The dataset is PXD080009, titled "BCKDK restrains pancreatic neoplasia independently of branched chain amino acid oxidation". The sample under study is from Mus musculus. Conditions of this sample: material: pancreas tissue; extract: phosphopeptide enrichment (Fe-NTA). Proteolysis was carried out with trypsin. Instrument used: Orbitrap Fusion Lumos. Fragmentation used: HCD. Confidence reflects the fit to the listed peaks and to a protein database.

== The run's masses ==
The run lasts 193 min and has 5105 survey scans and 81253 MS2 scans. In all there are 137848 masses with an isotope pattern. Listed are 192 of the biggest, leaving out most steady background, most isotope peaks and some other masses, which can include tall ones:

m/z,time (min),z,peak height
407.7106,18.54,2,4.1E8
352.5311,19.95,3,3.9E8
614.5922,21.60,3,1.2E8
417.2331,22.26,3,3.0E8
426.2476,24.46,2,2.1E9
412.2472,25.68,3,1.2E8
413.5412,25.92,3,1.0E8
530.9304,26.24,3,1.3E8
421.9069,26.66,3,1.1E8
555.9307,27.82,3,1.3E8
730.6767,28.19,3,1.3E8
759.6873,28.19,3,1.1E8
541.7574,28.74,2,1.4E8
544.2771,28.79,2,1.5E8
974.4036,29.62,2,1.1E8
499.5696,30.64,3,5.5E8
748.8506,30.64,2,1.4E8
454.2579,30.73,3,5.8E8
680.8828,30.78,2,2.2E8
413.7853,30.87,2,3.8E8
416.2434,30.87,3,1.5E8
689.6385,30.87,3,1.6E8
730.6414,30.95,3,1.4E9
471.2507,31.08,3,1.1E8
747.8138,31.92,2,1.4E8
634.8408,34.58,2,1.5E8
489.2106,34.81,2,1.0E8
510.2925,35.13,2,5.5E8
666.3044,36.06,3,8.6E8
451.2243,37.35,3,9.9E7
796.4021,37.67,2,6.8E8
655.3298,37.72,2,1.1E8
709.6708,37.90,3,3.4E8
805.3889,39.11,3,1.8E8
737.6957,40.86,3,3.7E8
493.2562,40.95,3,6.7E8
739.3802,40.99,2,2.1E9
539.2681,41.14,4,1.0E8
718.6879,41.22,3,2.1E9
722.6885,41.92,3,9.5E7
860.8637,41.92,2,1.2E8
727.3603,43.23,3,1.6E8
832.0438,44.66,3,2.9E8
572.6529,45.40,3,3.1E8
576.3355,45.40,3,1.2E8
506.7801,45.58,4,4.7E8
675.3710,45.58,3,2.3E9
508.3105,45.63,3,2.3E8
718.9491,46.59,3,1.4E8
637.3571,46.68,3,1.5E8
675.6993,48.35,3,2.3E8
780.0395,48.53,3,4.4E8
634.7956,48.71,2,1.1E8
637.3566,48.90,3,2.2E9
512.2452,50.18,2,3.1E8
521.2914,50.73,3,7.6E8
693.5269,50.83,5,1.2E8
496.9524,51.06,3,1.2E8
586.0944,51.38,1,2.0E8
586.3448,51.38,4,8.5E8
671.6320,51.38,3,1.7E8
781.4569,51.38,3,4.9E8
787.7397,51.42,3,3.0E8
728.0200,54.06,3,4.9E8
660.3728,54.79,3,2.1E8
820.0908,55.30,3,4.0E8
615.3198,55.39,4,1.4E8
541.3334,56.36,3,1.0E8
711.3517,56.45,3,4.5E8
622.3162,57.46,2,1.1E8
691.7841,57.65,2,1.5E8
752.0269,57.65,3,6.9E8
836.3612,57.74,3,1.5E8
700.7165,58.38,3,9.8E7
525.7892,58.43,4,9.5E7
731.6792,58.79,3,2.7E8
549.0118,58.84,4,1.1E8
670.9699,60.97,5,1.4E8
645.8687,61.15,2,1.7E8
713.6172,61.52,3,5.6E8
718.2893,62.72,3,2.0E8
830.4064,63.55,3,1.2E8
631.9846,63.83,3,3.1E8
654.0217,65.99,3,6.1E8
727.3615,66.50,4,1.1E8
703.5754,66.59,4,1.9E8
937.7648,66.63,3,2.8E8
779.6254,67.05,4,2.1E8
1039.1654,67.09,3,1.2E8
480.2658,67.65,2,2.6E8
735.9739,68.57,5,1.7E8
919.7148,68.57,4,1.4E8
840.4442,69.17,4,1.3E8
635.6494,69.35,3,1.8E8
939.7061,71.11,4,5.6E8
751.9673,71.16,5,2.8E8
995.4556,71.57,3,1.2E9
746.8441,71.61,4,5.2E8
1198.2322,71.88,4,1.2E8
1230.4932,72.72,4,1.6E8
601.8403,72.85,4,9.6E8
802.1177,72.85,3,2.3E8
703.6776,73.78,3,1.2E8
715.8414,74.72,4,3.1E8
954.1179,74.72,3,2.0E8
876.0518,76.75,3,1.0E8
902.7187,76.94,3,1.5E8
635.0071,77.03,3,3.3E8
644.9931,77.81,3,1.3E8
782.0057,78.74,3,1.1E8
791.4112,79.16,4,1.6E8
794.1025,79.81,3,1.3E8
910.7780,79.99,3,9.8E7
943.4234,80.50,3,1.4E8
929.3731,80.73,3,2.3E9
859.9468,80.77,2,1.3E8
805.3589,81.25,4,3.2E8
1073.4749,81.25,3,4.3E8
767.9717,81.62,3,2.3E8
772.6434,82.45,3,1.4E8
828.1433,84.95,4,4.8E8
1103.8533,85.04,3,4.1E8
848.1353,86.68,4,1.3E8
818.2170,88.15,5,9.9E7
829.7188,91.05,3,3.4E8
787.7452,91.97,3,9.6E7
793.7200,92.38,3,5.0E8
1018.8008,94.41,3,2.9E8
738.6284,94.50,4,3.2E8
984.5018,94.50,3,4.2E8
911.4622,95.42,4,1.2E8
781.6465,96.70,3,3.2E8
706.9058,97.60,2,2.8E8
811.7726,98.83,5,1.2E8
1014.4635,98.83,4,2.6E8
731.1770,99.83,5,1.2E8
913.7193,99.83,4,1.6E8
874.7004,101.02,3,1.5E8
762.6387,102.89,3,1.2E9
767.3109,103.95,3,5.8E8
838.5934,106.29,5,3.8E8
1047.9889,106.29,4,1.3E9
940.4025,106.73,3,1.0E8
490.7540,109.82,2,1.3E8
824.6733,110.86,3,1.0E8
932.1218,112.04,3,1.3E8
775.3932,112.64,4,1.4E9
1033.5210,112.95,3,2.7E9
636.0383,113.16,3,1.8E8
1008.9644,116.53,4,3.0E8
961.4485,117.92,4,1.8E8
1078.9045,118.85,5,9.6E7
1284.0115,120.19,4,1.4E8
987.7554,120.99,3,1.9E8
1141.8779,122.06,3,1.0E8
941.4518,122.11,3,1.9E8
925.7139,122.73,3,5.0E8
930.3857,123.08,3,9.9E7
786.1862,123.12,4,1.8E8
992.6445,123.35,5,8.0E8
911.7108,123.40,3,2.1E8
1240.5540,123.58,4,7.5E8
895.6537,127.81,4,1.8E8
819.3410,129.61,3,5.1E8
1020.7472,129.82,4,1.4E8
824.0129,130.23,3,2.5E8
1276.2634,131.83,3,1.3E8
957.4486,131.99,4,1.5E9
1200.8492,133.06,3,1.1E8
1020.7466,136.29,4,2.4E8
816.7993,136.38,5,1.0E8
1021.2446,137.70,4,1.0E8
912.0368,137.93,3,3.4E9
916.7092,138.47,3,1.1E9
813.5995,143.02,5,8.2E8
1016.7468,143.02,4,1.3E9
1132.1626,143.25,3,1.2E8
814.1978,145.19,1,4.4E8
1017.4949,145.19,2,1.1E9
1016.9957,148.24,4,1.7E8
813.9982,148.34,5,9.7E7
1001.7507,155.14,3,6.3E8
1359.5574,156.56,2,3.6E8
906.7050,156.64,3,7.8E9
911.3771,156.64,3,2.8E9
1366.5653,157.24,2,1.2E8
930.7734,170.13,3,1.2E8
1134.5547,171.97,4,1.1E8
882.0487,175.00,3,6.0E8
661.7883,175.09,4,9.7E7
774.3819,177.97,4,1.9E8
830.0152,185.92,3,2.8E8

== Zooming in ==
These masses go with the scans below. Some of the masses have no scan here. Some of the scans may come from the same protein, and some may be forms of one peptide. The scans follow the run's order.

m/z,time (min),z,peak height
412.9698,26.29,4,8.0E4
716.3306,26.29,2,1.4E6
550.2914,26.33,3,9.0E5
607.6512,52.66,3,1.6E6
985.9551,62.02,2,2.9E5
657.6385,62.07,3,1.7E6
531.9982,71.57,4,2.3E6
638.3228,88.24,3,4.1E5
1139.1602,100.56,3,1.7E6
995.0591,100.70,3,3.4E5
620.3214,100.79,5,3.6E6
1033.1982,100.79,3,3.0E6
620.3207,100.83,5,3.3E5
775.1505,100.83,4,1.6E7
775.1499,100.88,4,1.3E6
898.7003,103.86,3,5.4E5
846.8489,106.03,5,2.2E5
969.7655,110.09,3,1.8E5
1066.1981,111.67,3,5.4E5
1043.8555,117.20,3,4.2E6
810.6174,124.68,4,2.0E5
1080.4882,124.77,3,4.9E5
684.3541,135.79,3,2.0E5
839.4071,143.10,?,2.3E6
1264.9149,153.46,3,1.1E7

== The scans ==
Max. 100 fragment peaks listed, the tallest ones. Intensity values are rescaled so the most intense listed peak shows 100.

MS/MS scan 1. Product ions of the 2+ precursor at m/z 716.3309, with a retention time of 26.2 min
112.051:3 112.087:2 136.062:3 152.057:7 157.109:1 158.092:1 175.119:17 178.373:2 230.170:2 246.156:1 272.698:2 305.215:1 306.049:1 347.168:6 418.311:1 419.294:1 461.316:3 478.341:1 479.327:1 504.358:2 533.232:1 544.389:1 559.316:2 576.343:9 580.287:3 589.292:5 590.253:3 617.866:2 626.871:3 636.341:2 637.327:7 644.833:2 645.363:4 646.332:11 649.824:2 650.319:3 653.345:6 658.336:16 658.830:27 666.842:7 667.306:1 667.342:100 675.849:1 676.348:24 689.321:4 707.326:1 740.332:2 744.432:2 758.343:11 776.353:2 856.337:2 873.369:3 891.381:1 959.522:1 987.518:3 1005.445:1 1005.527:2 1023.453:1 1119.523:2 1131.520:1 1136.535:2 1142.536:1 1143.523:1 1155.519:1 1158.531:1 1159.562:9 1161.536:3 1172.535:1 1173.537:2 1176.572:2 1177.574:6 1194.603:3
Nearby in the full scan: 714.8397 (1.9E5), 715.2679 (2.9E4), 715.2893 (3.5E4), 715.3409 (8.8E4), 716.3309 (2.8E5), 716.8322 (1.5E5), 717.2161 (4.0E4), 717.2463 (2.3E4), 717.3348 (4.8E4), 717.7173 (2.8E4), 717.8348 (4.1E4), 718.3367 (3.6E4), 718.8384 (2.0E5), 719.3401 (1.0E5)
Ion assignments: [(175.12, "y1 +R"), (347.17, "y3 +GD"), (533.23, "y5 +GE"), (590.25, "y6 +G"), (689.32, "y7 +V"), (461.32, "b1 +(tmtpro)-R"), (576.34, "b2 +D"), (157.11, "y1-H2O"), (158.09, "y1-NH3"), (758.34, "y8-H3PO4"), (873.37, "y9-H3PO4"), (559.32, "b2-NH3"), (645.36, "b3-H3PO4"), (744.43, "b4-H3PO4"), (987.52, "b7-H3PO4"), (1159.56, "b9-H3PO4"), (580.29, "b9-H3PO4++"), (667.34, "prec-H3PO4++"), (707.33, "prec-H2O++"), (112.09, "imm(R-NH3)"), (305.22, "cleaved tag")]
Peptide: (tmtpro)-RDS(ph)VGGEGDR (confident, 99%)

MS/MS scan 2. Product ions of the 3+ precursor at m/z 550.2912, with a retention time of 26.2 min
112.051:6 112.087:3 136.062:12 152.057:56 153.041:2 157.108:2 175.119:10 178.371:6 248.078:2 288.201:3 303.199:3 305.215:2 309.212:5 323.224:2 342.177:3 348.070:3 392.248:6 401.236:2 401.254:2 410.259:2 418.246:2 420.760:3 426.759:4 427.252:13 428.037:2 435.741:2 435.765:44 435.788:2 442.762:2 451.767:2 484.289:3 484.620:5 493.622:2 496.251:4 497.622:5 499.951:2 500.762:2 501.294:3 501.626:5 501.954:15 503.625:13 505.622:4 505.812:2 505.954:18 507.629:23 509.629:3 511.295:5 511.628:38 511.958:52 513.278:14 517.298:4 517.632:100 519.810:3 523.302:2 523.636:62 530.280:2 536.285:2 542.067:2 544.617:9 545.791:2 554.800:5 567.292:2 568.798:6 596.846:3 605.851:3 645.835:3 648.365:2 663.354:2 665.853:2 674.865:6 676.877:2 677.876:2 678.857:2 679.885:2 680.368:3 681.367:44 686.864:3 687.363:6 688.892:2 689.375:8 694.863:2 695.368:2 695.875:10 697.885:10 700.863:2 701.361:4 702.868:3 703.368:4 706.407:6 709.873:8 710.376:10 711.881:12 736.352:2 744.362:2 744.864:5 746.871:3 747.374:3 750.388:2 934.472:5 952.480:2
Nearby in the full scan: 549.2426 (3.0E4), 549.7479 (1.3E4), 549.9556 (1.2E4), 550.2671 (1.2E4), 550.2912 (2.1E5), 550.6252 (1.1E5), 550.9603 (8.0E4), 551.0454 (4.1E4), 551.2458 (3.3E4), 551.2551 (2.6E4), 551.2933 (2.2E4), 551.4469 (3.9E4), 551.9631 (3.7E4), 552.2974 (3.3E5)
Ion assignments: [(175.12, "y1 +R"), (513.28, "y5"), (681.37, "y7 +PA"), (309.21, "b2++ +(tmtpro)-RR"), (401.25, "b4++ +PS"), (568.80, "b7++ +S(ph)PA"), (645.84, "b9++ +PG"), (157.11, "y1-H2O"), (342.18, "y3-NH3"), (496.25, "y5-NH3"), (567.29, "y6-NH3"), (663.35, "y7-H2O"), (750.39, "y8-H3PO4"), (934.47, "y10-H3PO4"), (545.79, "y11-H3PO4++"), (392.25, "b4-H2O++"), (435.77, "b5-H3PO4++"), (484.29, "b6-H3PO4++"), (519.81, "b7-H3PO4++"), (596.85, "b9-H3PO4++"), (688.89, "b11-H3PO4++"), (517.63, "prec-H3PO4+++"), (544.62, "prec-NH3+++"), (112.09, "imm(R-NH3)"), (305.22, "cleaved tag")]
Peptide: (tmtpro)-RRPSS(ph)PAPGPSR (probable, 95%)

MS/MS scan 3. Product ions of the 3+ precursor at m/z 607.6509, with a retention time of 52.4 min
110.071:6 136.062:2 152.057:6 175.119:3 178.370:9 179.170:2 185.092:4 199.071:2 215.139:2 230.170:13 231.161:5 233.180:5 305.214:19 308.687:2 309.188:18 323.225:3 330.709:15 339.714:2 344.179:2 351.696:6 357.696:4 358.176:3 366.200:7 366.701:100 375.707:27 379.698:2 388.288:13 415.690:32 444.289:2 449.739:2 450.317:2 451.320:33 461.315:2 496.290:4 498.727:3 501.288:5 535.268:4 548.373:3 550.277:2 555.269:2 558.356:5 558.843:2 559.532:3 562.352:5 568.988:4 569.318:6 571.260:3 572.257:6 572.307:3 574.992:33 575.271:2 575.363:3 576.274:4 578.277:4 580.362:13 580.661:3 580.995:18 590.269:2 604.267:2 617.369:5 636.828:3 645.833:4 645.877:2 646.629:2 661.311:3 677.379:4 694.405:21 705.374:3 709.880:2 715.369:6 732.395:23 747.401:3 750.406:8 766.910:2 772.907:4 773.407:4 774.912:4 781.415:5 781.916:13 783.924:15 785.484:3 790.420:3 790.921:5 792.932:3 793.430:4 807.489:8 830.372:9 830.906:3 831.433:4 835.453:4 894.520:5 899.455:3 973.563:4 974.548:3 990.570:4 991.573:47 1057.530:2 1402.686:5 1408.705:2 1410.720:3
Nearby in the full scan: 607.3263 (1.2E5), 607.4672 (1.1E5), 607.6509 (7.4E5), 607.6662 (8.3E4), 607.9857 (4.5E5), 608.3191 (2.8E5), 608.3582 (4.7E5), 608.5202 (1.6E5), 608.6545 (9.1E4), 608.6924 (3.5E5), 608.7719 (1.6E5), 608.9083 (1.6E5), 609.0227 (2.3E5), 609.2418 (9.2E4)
Ion assignments: [(451.32, "y1 +K(tmtpro)"), (580.36, "y2 +E"), (694.41, "y3 +N"), (807.49, "y4 +L"), (894.52, "y5 +S"), (991.57, "y6 +P"), (496.29, "y6++"), (461.32, "b1 +(tmtpro)-R"), (231.16, "b1++"), (358.18, "b3++ +SS(ph)"), (830.37, "b4 +D"), (415.69, "b4++"), (562.35, "y2-H2O"), (677.38, "y3-NH3"), (973.56, "y6-H2O"), (974.55, "y6-NH3"), (617.37, "b3-H3PO4"), (309.19, "b3-H3PO4++"), (732.40, "b4-H3PO4"), (366.70, "b4-H3PO4++"), (498.73, "b6-H2O++"), (555.27, "b7-H2O++"), (572.31, "b8-H3PO4++"), (636.83, "b9-H3PO4++"), (574.99, "prec-H3PO4+++"), (185.09, "PS internal"), (305.21, "cleaved tag")]
Peptide: (tmtpro)-RSS(ph)DPSLNEK(tmtpro) (possible, 55%); (tmtpro)-RS(ph)SDPSLNEK(tmtpro) (possible, 40%)
Too few site-determining ions to place the modification firmly.

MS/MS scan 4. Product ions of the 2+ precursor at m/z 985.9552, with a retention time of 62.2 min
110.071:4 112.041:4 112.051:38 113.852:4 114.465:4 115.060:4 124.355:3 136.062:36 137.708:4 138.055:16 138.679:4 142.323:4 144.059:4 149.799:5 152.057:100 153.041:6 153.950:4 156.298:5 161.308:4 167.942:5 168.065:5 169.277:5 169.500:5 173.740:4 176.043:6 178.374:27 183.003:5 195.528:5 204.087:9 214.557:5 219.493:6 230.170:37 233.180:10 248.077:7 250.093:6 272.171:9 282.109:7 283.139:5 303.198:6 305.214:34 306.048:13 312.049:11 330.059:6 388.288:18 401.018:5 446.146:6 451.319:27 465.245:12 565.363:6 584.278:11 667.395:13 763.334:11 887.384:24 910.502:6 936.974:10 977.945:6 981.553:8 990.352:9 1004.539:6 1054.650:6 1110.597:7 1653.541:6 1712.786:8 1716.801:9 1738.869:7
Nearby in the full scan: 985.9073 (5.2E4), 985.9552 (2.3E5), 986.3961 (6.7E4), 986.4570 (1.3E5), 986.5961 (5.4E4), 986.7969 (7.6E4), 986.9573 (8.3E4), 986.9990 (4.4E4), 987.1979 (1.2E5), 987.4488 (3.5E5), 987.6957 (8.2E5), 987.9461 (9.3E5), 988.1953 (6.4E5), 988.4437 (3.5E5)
Ion assignments: [(451.32, "y1 +K(tmtpro)"), (667.40, "y3 +SE"), (981.55, "y6 +SNL"), (1110.60, "y7 +E"), (465.25, "b1 +(tmtpro)-C(cam)"), (990.35, "b5"), (763.33, "b4-H3PO4"), (936.97, "prec-H3PO4++"), (305.21, "cleaved tag")]
Peptide: (tmtpro)-C(cam)NS(ph)DESNLSEK(tmtpro) (probable, 90%)

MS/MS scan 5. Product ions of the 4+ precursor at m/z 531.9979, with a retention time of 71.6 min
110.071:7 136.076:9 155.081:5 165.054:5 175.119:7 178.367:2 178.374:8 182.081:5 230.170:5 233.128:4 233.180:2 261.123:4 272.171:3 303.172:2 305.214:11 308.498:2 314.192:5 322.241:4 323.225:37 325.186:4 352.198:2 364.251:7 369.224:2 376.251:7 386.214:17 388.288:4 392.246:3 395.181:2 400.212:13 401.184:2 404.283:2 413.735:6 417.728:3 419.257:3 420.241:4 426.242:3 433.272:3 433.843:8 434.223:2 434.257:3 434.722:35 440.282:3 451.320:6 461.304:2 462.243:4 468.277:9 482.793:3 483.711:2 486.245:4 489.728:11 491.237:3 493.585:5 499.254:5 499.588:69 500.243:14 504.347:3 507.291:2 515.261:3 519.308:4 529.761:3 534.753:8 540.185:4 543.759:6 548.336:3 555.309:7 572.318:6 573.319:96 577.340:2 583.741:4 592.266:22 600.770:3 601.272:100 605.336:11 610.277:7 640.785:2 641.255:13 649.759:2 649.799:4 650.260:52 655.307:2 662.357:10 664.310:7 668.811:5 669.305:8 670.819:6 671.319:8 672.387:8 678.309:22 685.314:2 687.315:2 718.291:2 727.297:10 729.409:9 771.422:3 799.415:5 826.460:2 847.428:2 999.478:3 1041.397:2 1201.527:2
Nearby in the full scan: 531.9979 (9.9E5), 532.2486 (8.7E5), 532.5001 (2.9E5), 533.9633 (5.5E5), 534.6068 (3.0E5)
Ion assignments: [(175.12, "y1 +R"), (999.48, "b6"), (1201.53, "b8 +SD"), (729.41, "y6-H3PO4"), (826.46, "y7-H3PO4"), (413.74, "y7-H3PO4++"), (305.21, "cleaved tag")]
Peptide: (tmtpro)-FNSVSC(cam)SDPLVS(ph)SWR (likely, 65%); (tmtpro)-FNSVSC(cam)SDPLVSS(ph)WR (unlikely, 15%); (tmtpro)-DC(cam)SDPVPQY(ph)GGNK(tmtpro) (unlikely, 5%)

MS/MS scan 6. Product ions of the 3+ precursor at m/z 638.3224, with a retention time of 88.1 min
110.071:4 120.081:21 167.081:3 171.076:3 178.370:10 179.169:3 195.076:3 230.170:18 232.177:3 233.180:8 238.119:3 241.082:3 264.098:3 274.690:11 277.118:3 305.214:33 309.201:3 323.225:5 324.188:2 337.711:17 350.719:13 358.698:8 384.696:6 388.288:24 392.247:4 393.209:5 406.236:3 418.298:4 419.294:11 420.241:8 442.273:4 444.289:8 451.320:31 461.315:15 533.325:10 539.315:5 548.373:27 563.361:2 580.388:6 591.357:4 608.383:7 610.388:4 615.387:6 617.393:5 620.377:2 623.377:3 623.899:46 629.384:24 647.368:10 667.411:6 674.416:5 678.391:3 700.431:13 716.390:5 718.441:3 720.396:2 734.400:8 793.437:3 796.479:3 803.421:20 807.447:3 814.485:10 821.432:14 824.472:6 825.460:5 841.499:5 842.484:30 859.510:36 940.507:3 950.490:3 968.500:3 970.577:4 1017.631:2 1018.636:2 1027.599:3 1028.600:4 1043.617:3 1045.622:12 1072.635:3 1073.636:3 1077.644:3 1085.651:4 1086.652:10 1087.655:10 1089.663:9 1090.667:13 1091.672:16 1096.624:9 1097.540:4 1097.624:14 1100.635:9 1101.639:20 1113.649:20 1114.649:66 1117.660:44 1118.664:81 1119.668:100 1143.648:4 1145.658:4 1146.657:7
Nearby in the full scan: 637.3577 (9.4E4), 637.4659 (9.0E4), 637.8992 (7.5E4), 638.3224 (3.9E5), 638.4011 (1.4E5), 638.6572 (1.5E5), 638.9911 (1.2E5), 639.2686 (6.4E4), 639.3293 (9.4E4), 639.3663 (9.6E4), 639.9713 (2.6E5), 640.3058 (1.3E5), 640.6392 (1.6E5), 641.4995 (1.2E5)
Ion assignments: [(451.32, "y1 +K(tmtpro)"), (548.37, "y2 +P"), (274.69, "y2++"), (420.24, "b1 +(tmtpro)-D"), (533.33, "b2 +L"), (647.37, "b3 +N"), (734.40, "b4 +S"), (821.43, "b5 +S"), (968.50, "b6 +F"), (1097.54, "b7 +E"), (617.39, "y3-H3PO4"), (309.20, "y3-H3PO4++"), (718.44, "y4-H3PO4"), (716.39, "b4-H2O"), (803.42, "b5-H2O"), (950.49, "b6-H2O"), (392.25, "a1"), (793.44, "a5"), (940.51, "a6"), (120.08, "imm(F)"), (305.21, "cleaved tag")]
Peptide: (tmtpro)-DLNSSFETS(ph)PK(tmtpro) (confident, 98%)

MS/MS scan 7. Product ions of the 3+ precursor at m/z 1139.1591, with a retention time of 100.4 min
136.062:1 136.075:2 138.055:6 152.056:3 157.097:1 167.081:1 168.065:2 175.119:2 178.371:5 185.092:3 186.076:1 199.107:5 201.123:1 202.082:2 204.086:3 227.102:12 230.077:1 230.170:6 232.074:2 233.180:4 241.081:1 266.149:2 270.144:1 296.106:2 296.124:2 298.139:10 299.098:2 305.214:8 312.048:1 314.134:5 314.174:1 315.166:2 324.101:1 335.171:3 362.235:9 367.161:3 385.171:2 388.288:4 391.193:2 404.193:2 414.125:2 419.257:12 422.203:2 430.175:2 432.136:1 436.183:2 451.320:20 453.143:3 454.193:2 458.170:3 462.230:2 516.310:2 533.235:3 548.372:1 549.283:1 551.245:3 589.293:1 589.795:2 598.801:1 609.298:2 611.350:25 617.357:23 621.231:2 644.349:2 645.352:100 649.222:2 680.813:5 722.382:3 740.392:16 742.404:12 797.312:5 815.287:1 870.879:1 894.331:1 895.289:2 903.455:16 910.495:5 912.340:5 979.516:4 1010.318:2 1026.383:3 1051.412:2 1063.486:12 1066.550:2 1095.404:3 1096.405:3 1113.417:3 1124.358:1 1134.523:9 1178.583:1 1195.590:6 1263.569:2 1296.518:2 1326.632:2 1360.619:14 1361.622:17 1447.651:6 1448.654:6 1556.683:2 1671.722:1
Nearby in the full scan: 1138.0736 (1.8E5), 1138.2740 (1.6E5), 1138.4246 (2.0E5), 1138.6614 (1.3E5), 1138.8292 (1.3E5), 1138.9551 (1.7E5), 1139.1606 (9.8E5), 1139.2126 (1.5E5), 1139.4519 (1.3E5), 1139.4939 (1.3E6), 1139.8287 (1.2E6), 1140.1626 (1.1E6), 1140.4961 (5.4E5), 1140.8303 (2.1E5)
Ion assignments: [(451.32, "y1 +K(tmtpro)"), (611.35, "y2 +C(cam)"), (740.39, "y3 +E"), (903.46, "y4 +Y"), (1063.49, "y5 +C(cam)"), (1134.52, "y6 +A"), (1263.57, "y7 +E"), (1360.62, "y8 +P"), (680.81, "y8++"), (1447.65, "y9 +S"), (362.24, "b1 +(tmtpro)-G"), (419.26, "b2 +G"), (516.31, "b3 +P"), (645.35, "b4 +E"), (742.40, "b5 +P"), (910.50, "b7 +PA"), (722.38, "y3-H2O"), (979.52, "b8-H3PO4"), (1066.55, "b9-H3PO4"), (1195.59, "b10-H3PO4"), (1326.63, "b11-H3PO4"), (1556.68, "b13-H3PO4"), (617.36, "a4"), (157.10, "SP-CO internal"), (167.08, "SP-H2O internal"), (185.09, "SP internal"), (199.11, "PE-CO internal"), (201.12, "SL internal"), (202.08, "NS internal"), (227.10, "PE internal"), (230.08, "DN internal"), (232.07, "AC(cam) internal"), (266.15, "PPA internal"), (296.11, "C(cam)Y-CO internal"), (296.12, "SPE-H2O internal"), (298.14, "PEA internal"), (314.13, "SPE internal"), (315.17, "NSL internal"), (324.10, "C(cam)Y internal"), (385.17, "SPEA internal"), (432.14, "DDNS internal"), (453.14, "C(cam)YE internal"), (458.17, "PEAC(cam) internal"), (621.23, "PEAC(cam)Y internal"), (649.22, "PPAS(ph)SE internal"), (136.08, "imm(Y)"), (305.21, "cleaved tag"), (1361.62, "y8 13C"), (1448.65, "y9 13C")]
Peptide: (tmtpro)-GGPEPPAS(ph)SEMDDNSLSPEAC(cam)YEC(cam)K(tmtpro) (possible, 50%); (tmtpro)-GGPEPPASS(ph)EMDDNSLSPEAC(cam)YEC(cam)K(tmtpro) (possible, 45%)
Too few site-determining ions to place the modification firmly.

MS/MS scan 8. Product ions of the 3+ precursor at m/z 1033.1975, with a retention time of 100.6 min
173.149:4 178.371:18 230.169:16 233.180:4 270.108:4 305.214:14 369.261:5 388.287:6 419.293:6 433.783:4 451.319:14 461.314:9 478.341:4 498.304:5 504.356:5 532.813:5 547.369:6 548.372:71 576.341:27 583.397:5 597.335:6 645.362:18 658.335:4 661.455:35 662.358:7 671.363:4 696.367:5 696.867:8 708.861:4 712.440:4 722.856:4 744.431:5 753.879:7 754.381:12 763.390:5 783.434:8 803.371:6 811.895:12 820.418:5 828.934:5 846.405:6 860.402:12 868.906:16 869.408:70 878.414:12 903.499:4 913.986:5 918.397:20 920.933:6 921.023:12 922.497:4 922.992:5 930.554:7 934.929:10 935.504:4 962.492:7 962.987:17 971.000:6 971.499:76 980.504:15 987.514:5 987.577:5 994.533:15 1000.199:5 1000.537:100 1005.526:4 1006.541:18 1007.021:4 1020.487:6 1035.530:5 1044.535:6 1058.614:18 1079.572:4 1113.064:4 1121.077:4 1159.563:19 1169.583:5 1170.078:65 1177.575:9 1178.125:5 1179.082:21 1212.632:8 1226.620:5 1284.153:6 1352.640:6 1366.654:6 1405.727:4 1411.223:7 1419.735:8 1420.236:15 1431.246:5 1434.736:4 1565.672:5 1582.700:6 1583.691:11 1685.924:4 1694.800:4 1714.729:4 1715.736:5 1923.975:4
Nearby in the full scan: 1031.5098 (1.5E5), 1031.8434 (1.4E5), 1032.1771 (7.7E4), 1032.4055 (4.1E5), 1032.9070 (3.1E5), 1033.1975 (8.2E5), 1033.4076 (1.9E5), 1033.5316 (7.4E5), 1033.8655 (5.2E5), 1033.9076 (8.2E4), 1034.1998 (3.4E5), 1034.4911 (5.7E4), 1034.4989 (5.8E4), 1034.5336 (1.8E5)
Ion assignments: [(451.32, "y1 +K(tmtpro)"), (548.37, "y2 +P"), (661.46, "y3 +L"), (930.55, "y6 +PGD"), (987.58, "y7 +G"), (1058.61, "y8 +A"), (921.02, "y15++"), (1178.13, "y21++"), (461.31, "b1 +(tmtpro)-R"), (576.34, "b2 +D"), (1020.49, "b16++"), (645.36, "b3-H3PO4"), (744.43, "b4-H3PO4"), (987.51, "b7-H3PO4"), (1044.54, "b8-H3PO4"), (1159.56, "b9-H3PO4"), (658.34, "b10-H3PO4++"), (722.86, "b11-H3PO4++"), (828.93, "b13-H3PO4++"), (869.41, "b13-NH3++"), (913.99, "b15-H3PO4++"), (971.50, "b16-H3PO4++"), (1007.02, "b17-H3PO4++"), (1035.53, "b18-H3PO4++"), (1170.08, "b21-H3PO4++"), (1226.62, "b22-H3PO4++"), (1000.54, "prec-H3PO4+++"), (270.11, "PGD internal"), (498.30, "REVL internal"), (305.21, "cleaved tag")]
Peptide: (tmtpro)-RDS(ph)VGGEGDREVLLGDAGPGDLPK(tmtpro) (confident, 99%)

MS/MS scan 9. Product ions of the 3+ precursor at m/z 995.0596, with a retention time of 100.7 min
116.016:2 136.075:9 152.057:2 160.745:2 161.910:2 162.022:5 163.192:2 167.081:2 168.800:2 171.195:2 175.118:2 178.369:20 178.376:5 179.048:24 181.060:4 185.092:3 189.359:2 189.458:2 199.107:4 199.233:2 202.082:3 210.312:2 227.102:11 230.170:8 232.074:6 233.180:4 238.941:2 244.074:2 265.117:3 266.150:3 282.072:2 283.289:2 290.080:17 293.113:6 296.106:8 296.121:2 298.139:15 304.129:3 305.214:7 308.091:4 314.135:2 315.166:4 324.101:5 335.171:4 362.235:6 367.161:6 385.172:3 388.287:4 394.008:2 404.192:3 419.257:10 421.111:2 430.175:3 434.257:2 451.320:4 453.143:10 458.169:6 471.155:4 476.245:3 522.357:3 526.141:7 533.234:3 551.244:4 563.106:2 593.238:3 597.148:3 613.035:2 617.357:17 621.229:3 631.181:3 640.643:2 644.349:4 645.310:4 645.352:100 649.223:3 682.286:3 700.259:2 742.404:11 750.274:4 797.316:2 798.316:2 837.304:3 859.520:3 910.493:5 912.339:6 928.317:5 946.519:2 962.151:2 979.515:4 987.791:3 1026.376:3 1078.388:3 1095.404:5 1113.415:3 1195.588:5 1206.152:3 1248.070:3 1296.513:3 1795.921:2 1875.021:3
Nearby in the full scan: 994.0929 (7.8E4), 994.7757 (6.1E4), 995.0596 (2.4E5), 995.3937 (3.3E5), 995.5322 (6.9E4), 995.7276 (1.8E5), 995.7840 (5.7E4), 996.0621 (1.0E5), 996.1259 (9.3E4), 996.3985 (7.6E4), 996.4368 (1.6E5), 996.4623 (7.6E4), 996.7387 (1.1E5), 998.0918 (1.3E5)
Ion assignments: [(179.05, "y1 +C(cam)"), (308.09, "y2 +E"), (471.16, "y3 +Y"), (631.18, "y4 +C(cam)"), (928.32, "y7 +PEA"), (362.24, "b1 +(tmtpro)-G"), (419.26, "b2 +G"), (645.35, "b4 +PE"), (742.40, "b5 +P"), (910.49, "b7 +PA"), (290.08, "y2-H2O"), (453.14, "y3-H2O"), (979.52, "b8-H2O"), (1195.59, "b10-H2O"), (617.36, "a4"), (199.11, "PE-CO internal"), (202.08, "NS internal"), (227.10, "PE internal"), (232.07, "AC(cam) internal"), (265.12, "YE-CO internal"), (266.15, "PPA internal"), (293.11, "YE internal"), (296.11, "C(cam)Y-CO internal"), (298.14, "PEA internal"), (315.17, "NSL internal"), (324.10, "C(cam)Y internal"), (458.17, "PEAC(cam) internal"), (621.23, "PEAC(cam)Y internal"), (750.27, "PEAC(cam)YE internal"), (136.08, "imm(Y)"), (305.21, "cleaved tag")]
Peptide: (tmtpro)-GGPEPPASSEMDDNSLS(ph)PEAC(cam)YEC(cam) (possible, 60%); (tmtpro)-GGPEPPASSEMDDNS(ph)LSPEAC(cam)YEC(cam) (unlikely, 15%); (tmtpro)-GGPEPPAS(ph)SEMDDNSLSPEAC(cam)YEC(cam) (unlikely, 5%); (tmtpro)-GGPEPPASS(ph)EMDDNSLSPEAC(cam)YEC(cam) (unlikely, 5%)
Too few site-determining ions to place the modification firmly.

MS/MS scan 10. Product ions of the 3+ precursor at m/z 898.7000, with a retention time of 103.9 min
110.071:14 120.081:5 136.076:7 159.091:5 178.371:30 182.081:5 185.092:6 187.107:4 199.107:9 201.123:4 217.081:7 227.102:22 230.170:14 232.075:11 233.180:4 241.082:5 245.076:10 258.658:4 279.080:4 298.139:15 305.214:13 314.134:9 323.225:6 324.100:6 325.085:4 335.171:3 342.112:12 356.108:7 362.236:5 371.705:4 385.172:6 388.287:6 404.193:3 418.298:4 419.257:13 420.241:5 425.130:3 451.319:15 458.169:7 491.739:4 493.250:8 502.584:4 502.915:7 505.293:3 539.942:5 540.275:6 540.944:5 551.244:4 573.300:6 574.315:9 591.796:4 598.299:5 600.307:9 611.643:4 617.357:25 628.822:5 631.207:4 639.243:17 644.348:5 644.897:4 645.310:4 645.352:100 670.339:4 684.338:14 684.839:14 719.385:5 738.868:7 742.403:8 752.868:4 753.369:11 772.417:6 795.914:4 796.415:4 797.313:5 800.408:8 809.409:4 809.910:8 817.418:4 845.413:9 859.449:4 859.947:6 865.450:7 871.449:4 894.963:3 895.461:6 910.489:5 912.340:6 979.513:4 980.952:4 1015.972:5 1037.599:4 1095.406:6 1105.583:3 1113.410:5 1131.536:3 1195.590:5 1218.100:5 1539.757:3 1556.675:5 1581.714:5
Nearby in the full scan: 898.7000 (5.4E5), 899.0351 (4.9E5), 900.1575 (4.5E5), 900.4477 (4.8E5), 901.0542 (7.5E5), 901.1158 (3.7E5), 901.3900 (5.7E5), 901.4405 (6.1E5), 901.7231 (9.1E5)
Ion assignments: [(182.08, "y1 +Y"), (342.11, "y2 +C(cam)"), (639.24, "y5 +PEA"), (362.24, "b1 +(tmtpro)-G"), (419.26, "b2 +G"), (645.35, "b4 +PE"), (742.40, "b5 +P"), (910.49, "b7 +PA"), (324.10, "y2-H2O"), (979.51, "b8-H2O"), (1195.59, "b10-H3PO4"), (1556.68, "b13-H3PO4"), (617.36, "a4"), (298.14, "PEA internal"), (314.13, "SPE internal"), (385.17, "SPEA internal"), (458.17, "PEAC(cam) internal"), (136.08, "imm(Y)"), (305.21, "cleaved tag")]
Peptide: (tmtpro)-GGPEPPASS(ph)EMDDNSLSPEAC(cam)Y (possible, 45%); (tmtpro)-GGPEPPAS(ph)SEMDDNSLSPEAC(cam)Y (unlikely, 35%); (tmtpro)-GGPEPPASSEMDDNSLS(ph)PEAC(cam)Y (unlikely, 5%)
Too few site-determining ions to place the modification firmly.

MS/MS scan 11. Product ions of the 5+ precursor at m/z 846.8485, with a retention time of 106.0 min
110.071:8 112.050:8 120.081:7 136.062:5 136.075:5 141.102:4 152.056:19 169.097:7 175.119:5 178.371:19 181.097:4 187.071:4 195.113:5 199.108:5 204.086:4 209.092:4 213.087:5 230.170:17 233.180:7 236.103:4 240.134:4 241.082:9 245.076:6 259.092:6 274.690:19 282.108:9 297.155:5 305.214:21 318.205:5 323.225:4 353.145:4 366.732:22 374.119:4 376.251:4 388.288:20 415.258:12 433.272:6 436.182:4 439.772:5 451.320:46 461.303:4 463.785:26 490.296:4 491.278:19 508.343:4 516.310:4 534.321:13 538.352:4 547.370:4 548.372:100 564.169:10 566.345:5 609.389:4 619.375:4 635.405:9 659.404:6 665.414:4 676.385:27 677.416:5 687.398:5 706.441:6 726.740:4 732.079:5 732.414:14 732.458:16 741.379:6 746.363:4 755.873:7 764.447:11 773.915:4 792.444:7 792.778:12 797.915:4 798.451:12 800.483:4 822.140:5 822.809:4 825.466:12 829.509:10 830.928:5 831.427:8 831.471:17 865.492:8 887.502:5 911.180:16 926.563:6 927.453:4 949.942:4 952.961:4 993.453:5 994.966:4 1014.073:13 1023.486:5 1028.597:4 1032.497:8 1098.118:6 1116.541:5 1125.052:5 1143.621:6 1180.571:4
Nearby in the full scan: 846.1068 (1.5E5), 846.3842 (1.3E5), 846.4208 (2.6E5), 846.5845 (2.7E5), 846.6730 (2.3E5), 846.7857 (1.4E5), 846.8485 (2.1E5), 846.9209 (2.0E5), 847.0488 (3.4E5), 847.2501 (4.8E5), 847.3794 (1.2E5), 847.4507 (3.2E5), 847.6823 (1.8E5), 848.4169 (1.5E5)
Ion assignments: [(451.32, "y1 +K(tmtpro)"), (548.37, "y2 +P"), (274.69, "y2++"), (677.42, "y3 +E"), (764.45, "y4 +S"), (865.49, "y5 +T"), (376.25, "b1 +(tmtpro)-A"), (491.28, "b2 +D"), (687.40, "b4 +PV"), (800.48, "b5 +L"), (1028.60, "b7 +LN(deam)"), (659.40, "y3-H2O"), (240.13, "PAA internal"), (110.07, "imm(H)"), (305.21, "cleaved tag")]
Peptide: (tmtpro)-ADPVLLN(deam)NHS(ph)NLK(tmtpro)PAPTVPAAPSSPDATSEPK(tmtpro) as its M+1 isotope (possible, 60%); (tmtpro)-ADPVLLNN(deam)HS(ph)NLK(tmtpro)PAPTVPAAPSSPDATSEPK(tmtpro) as its M+1 isotope (unlikely, 15%); (tmtpro)-ADPVLLNNHS(ph)N(deam)LK(tmtpro)PAPTVPAAPSSPDATSEPK(tmtpro) as its M+1 isotope (unlikely, 10%)

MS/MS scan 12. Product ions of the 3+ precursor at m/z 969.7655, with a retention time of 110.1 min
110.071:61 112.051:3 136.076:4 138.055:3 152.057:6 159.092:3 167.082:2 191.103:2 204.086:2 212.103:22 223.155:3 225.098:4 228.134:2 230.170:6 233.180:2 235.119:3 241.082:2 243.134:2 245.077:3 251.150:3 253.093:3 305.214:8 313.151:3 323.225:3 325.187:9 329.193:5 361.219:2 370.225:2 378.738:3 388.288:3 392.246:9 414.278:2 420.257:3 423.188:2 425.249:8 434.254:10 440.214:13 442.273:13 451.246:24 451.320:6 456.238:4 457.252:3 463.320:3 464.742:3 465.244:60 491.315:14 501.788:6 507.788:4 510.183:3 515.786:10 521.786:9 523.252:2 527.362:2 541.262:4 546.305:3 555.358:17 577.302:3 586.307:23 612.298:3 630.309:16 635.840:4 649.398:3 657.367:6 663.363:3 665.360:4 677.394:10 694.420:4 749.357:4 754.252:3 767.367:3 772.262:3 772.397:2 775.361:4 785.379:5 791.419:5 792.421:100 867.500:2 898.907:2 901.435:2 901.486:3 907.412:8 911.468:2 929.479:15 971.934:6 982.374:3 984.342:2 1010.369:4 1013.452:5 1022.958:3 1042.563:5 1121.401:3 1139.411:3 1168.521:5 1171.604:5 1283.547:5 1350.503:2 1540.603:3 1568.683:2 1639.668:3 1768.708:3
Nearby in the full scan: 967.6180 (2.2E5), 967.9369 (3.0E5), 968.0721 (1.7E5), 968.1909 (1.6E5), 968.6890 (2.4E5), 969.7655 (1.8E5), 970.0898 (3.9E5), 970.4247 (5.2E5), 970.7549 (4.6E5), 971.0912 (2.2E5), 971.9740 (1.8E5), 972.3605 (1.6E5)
Ion assignments: [(329.19, "y3 +GPR"), (457.25, "y4 +Q"), (657.37, "y6 +SI"), (772.40, "y7 +D"), (901.44, "y8 +E"), (442.27, "b1 +(tmtpro)-H"), (555.36, "b2 +L"), (370.23, "b4++ +PS"), (867.50, "b5 +Q"), (434.25, "b5++"), (515.79, "b6++ +Y"), (665.36, "b9++ +LAD"), (361.22, "b4-H2O++"), (425.25, "b5-H2O++"), (414.28, "a1"), (527.36, "a2"), (313.15, "PSQ internal"), (110.07, "imm(H)"), (136.08, "imm(Y)"), (305.21, "cleaved tag")]
Peptide: (tmtpro)-HLPSQYLADVDT(ph)S(ph)DEDSIQGPR (confident, 98%)

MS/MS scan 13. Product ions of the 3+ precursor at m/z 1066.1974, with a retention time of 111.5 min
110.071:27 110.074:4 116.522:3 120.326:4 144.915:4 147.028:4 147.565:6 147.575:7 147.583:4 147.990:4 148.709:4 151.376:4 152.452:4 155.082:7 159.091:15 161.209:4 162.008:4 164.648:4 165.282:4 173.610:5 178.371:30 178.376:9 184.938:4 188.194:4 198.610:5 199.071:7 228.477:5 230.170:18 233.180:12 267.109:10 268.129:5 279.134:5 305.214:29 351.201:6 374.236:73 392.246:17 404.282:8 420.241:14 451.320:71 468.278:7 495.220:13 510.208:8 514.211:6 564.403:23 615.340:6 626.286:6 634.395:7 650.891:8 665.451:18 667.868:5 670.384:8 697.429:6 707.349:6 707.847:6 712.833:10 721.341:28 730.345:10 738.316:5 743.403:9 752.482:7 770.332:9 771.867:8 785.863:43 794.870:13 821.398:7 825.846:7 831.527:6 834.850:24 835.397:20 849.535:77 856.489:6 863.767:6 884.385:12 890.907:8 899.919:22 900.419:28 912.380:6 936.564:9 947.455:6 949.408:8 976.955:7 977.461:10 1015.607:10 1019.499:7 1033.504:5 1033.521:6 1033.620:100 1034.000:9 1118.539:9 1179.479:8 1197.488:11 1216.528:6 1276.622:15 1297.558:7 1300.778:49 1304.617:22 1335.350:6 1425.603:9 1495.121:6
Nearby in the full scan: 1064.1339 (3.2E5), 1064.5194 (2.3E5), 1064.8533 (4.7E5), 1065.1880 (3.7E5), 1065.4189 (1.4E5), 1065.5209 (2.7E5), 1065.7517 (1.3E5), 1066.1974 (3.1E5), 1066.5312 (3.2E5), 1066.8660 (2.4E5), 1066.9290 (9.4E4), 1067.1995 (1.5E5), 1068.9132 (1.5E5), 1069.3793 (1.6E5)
Ion assignments: [(451.32, "y1 +K(tmtpro)"), (564.40, "y2 +L"), (665.45, "y3 +T"), (752.48, "y4 +S"), (849.54, "y5 +P"), (936.56, "y6 +S"), (1033.62, "y7 +P"), (1300.78, "y10 +PGL"), (650.89, "y10++"), (626.29, "b3 +(tmtpro)-S(ph)PG"), (770.33, "b5 +SG"), (834.85, "b13++"), (884.39, "b14++ +V"), (831.53, "y5-H2O"), (1015.61, "y7-H2O"), (615.34, "b4-H3PO4"), (1118.54, "b10-H3PO4"), (1304.62, "b11-H3PO4"), (721.34, "b12-H3PO4++"), (785.86, "b13-H3PO4++"), (825.85, "b13-H2O++"), (835.40, "b14-H3PO4++"), (899.92, "b15-H3PO4++"), (976.96, "b17-H3PO4++"), (1033.50, "b18-H3PO4++"), (155.08, "PG internal"), (267.11, "HE internal"), (495.22, "HEVE internal"), (510.21, "GWHE internal"), (110.07, "imm(H)"), (159.09, "imm(W)"), (305.21, "cleaved tag"), (900.42, "b15-H3PO4++ 13C"), (977.46, "b17-H3PO4++ 13C"), (1034.00, "b18-H3PO4++ 13C")]
Peptide: (tmtpro)-S(ph)PGSGSQSSGWHEVEPGLPSPSTLK(tmtpro) (likely, 75%); (tmtpro)-SPGSGS(ph)QSSGWHEVEPGLPSPSTLK(tmtpro) (unlikely, 10%); (tmtpro)-SPGS(ph)GSQSSGWHEVEPGLPSPSTLK(tmtpro) (unlikely, 10%)
Too few site-determining ions to place the modification firmly.

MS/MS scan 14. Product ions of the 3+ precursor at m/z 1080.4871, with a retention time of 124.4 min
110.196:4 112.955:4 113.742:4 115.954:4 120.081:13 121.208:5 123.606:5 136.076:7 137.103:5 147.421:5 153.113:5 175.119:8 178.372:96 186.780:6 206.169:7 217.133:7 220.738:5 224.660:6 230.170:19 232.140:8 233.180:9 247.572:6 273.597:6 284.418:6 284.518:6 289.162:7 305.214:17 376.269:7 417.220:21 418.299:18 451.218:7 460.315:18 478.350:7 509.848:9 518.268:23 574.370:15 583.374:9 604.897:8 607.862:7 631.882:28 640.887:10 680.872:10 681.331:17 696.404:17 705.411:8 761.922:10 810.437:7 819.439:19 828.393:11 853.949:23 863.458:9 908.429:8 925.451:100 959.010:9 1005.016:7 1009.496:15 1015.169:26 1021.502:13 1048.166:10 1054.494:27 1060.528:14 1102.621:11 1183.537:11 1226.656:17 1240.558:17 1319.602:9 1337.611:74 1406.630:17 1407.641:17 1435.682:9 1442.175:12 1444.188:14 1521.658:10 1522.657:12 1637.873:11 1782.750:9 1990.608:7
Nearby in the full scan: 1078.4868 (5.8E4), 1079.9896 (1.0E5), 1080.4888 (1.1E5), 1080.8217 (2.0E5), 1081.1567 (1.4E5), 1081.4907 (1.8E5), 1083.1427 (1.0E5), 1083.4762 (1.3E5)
Ion assignments: [(175.12, "y1 +R"), (232.14, "y2 +G"), (417.22, "y4 +GQ"), (518.27, "y5 +T"), (681.33, "y6 +Y"), (828.39, "y7 +F"), (925.45, "y8 +P"), (1054.49, "y9 +E"), (1183.54, "y10 +E"), (1240.56, "y11 +G"), (1337.61, "y12 +P"), (418.30, "b1 +(tmtpro)-L"), (680.87, "b6++"), (908.43, "y8-NH3"), (1319.60, "y12-H2O"), (1406.63, "y13-H3PO4"), (1521.66, "y14-H3PO4"), (460.32, "b3-H3PO4++"), (509.85, "b4-H3PO4++"), (574.37, "b5-H3PO4++"), (631.88, "b6-H3PO4++"), (696.40, "b7-H3PO4++"), (761.92, "b8-H3PO4++"), (1637.87, "b9-H3PO4"), (819.44, "b9-H3PO4++"), (120.08, "imm(F)"), (136.08, "imm(Y)"), (305.21, "cleaved tag"), (1407.64, "y13-H3PO4 13C"), (1522.66, "y14-H3PO4 13C")]
Peptide: (tmtpro)-LK(tmtpro)S(ph)VEDEMDS(ph)PGEEPFYTGQGR (confident, 99%)

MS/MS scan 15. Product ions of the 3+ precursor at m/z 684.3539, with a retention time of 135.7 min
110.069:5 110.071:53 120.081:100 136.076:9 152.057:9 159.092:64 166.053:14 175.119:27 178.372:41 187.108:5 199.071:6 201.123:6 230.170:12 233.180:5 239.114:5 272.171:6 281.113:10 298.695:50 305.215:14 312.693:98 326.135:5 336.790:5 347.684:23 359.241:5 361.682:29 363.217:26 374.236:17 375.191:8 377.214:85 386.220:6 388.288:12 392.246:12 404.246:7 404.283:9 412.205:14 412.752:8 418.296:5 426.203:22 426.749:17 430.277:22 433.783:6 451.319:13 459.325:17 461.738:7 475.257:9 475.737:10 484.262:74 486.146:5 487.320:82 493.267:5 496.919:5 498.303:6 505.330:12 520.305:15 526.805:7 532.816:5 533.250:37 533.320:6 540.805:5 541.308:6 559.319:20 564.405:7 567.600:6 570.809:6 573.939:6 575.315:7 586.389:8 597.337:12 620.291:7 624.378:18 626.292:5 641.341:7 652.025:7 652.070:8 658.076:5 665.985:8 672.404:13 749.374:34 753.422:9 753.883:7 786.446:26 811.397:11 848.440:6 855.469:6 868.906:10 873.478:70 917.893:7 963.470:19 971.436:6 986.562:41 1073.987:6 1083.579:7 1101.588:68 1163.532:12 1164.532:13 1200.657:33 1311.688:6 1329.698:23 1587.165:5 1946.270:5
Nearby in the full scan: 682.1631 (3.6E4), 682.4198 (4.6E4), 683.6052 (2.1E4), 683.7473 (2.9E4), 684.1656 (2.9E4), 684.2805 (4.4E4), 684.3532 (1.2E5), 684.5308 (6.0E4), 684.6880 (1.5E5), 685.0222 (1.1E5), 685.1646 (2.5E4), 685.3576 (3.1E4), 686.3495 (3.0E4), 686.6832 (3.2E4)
Ion assignments: [(175.12, "y1 +R"), (359.24, "y3 +AL"), (430.28, "y4 +A"), (559.32, "y5 +E"), (672.40, "y6 +L"), (786.45, "y7 +N"), (873.48, "y8 +S"), (986.56, "y9 +I"), (1101.59, "y10 +D"), (1200.66, "y11 +V"), (1329.70, "y12 +E"), (361.68, "b3++ +(tmtpro)-S(ph)IH"), (426.20, "b4++ +E"), (475.74, "b5++ +V"), (533.25, "b6++ +D"), (811.40, "b11++"), (541.31, "y5-H2O"), (855.47, "y8-H2O"), (1083.58, "y10-H2O"), (1311.69, "y12-H2O"), (487.32, "b2-H3PO4"), (624.38, "b3-H3PO4"), (312.69, "b3-H3PO4++"), (753.42, "b4-H3PO4"), (377.21, "b4-H3PO4++"), (426.75, "b5-H3PO4++"), (484.26, "b6-H3PO4++"), (540.81, "b7-H3PO4++"), (641.34, "b9-H3PO4++"), (201.12, "IS internal"), (110.07, "imm(H)"), (305.22, "cleaved tag")]
Peptide: (tmtpro)-S(ph)IHEVDISNLEAALR (confident, 99%)

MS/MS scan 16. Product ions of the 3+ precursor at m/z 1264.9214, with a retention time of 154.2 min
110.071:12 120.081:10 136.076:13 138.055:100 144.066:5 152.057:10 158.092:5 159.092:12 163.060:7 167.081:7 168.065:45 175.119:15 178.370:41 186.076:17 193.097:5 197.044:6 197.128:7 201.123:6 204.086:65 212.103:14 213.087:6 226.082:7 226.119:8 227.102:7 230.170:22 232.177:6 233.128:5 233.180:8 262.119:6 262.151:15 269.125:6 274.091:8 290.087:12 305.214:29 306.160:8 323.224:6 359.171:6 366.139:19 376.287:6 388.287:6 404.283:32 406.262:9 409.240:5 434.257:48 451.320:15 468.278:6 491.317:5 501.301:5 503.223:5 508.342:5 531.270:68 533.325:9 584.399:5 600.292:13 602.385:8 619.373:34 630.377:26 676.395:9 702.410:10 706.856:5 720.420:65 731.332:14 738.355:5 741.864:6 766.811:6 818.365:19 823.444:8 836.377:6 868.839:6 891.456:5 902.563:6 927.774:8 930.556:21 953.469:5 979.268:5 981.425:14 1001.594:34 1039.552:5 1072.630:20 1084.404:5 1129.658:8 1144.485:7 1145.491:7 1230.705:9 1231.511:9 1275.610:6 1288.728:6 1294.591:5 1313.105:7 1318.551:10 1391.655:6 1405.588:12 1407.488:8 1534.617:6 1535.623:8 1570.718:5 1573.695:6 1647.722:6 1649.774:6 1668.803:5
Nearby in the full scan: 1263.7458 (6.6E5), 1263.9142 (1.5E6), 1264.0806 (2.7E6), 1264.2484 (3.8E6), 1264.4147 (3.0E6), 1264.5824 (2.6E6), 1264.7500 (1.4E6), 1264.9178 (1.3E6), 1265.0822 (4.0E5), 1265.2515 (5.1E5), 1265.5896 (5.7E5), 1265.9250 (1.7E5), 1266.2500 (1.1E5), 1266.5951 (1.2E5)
Ion assignments: [(175.12, "y1 +R"), (306.16, "y2 +M"), (531.27, "y5 +PGA"), (404.28, "b1 +(tmtpro)-V"), (491.32, "b2 +S"), (619.37, "b3 +Q"), (720.42, "b4 +T"), (930.56, "b6 +PI"), (1001.59, "b7 +A"), (1072.63, "b8 +A"), (1129.66, "b9 +G"), (1230.71, "b10 +T"), (158.09, "y1-NH3"), (600.29, "y6-H3PO4"), (731.33, "y7-H3PO4"), (818.37, "y8-H3PO4"), (981.43, "y9-H3PO4"), (1144.49, "y10-H3PO4"), (1318.55, "y12-H3PO4"), (1405.59, "y13-H3PO4"), (1534.62, "y14-H3PO4"), (1647.72, "y15-H3PO4"), (702.41, "b4-H2O"), (376.29, "a1"), (902.56, "a6"), (226.12, "PGA internal"), (269.13, "GPN internal"), (359.17, "PNF internal"), (120.08, "imm(F)"), (136.08, "imm(Y)"), (305.21, "cleaved tag"), (1145.49, "y10-H3PO4 13C"), (1535.62, "y14-H3PO4 13C")]
Peptide: (tmtpro)-VSQTPIAAGTGPNFSLSDLESSSYYSMS(ph)PGAMR (confident, 99%)

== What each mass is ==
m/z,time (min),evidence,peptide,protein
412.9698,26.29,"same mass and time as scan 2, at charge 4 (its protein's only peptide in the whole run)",(tmtpro)-RRPSS(ph)PAPGPSR,Cenpa (rests on one peptide)
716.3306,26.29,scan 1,(tmtpro)-RDS(ph)VGGEGDR,Slc33a1
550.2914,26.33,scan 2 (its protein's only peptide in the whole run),(tmtpro)-RRPSS(ph)PAPGPSR,Cenpa (rests on one peptide)
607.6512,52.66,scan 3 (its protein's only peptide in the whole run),(tmtpro)-RSS(ph)DPSLNEK(tmtpro) (site uncertain),Mtmr3 (rests on one peptide)
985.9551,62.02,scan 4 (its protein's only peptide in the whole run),(tmtpro)-C(cam)NS(ph)DESNLSEK(tmtpro),Bcl10 (rests on one peptide)
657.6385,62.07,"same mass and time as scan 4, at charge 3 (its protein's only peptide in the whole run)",(tmtpro)-C(cam)NS(ph)DESNLSEK(tmtpro),Bcl10 (rests on one peptide)
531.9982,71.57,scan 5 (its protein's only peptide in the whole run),(tmtpro)-FNSVSC(cam)SDPLVS(ph)SWR (modification uncertain),Nos3 (rests on one peptide)
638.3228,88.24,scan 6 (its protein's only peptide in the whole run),(tmtpro)-DLNSSFETS(ph)PK(tmtpro),Vrk3 (rests on one peptide)
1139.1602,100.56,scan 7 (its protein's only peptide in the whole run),(tmtpro)-GGPEPPAS(ph)SEMDDNSLSPEAC(cam)YEC(cam)K(tmtpro) (site uncertain),Fbn1 (rests on one peptide)
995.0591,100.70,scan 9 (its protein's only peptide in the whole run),(tmtpro)-GGPEPPASSEMDDNSLS(ph)PEAC(cam)YEC(cam) (site uncertain),Fbn1 (rests on one peptide)
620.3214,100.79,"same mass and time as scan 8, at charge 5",(tmtpro)-RDS(ph)VGGEGDREVLLGDAGPGDLPK(tmtpro),Slc33a1
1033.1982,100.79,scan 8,(tmtpro)-RDS(ph)VGGEGDREVLLGDAGPGDLPK(tmtpro),Slc33a1
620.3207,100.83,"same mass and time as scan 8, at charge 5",(tmtpro)-RDS(ph)VGGEGDREVLLGDAGPGDLPK(tmtpro),Slc33a1
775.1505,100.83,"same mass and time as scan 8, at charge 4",(tmtpro)-RDS(ph)VGGEGDREVLLGDAGPGDLPK(tmtpro),Slc33a1
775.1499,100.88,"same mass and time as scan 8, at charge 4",(tmtpro)-RDS(ph)VGGEGDREVLLGDAGPGDLPK(tmtpro),Slc33a1
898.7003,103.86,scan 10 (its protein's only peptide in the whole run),(tmtpro)-GGPEPPASS(ph)EMDDNSLSPEAC(cam)Y (site uncertain),Fbn1 (rests on one peptide)
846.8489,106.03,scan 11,(tmtpro)-ADPVLLN(deam)NHS(ph)NLK(tmtpro)PAPTVPAAPSSPDATSEPK(tmtpro) as its M+1 isotope (uncertain),Cend1
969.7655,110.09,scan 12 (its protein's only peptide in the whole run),(tmtpro)-HLPSQYLADVDT(ph)S(ph)DEDSIQGPR,Mlph (rests on one peptide)
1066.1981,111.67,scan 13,(tmtpro)-S(ph)PGSGSQSSGWHEVEPGLPSPSTLK(tmtpro) (site uncertain),Nfia
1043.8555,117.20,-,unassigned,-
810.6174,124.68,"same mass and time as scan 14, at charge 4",(tmtpro)-LK(tmtpro)S(ph)VEDEMDS(ph)PGEEPFYTGQGR,Nfia
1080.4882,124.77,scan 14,(tmtpro)-LK(tmtpro)S(ph)VEDEMDS(ph)PGEEPFYTGQGR,Nfia
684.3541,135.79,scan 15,(tmtpro)-S(ph)IHEVDISNLEAALR,Plekha6
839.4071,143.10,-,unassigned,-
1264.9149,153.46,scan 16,(tmtpro)-VSQTPIAAGTGPNFSLSDLESSSYYSMS(ph)PGAMR,Nfia

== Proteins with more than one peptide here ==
- Scans 1 and 8: 2 peptides of Acetyl-coenzyme A transporter 1 (Slc33a1, Q99J27). These scans cover residues 40-63 of its 550 residues.
- Scans 7, 9 and 10: 3 peptides of Fibrillin-1 (Fbn1, Q61554). These scans cover residues 2697-2721 of its 2873 residues.
- Scans 13, 14 and 16: 3 peptides of Nuclear factor 1 A-type (Nfia, Q02780). These scans cover residues 254-286 and 301-347 of its 532 residues.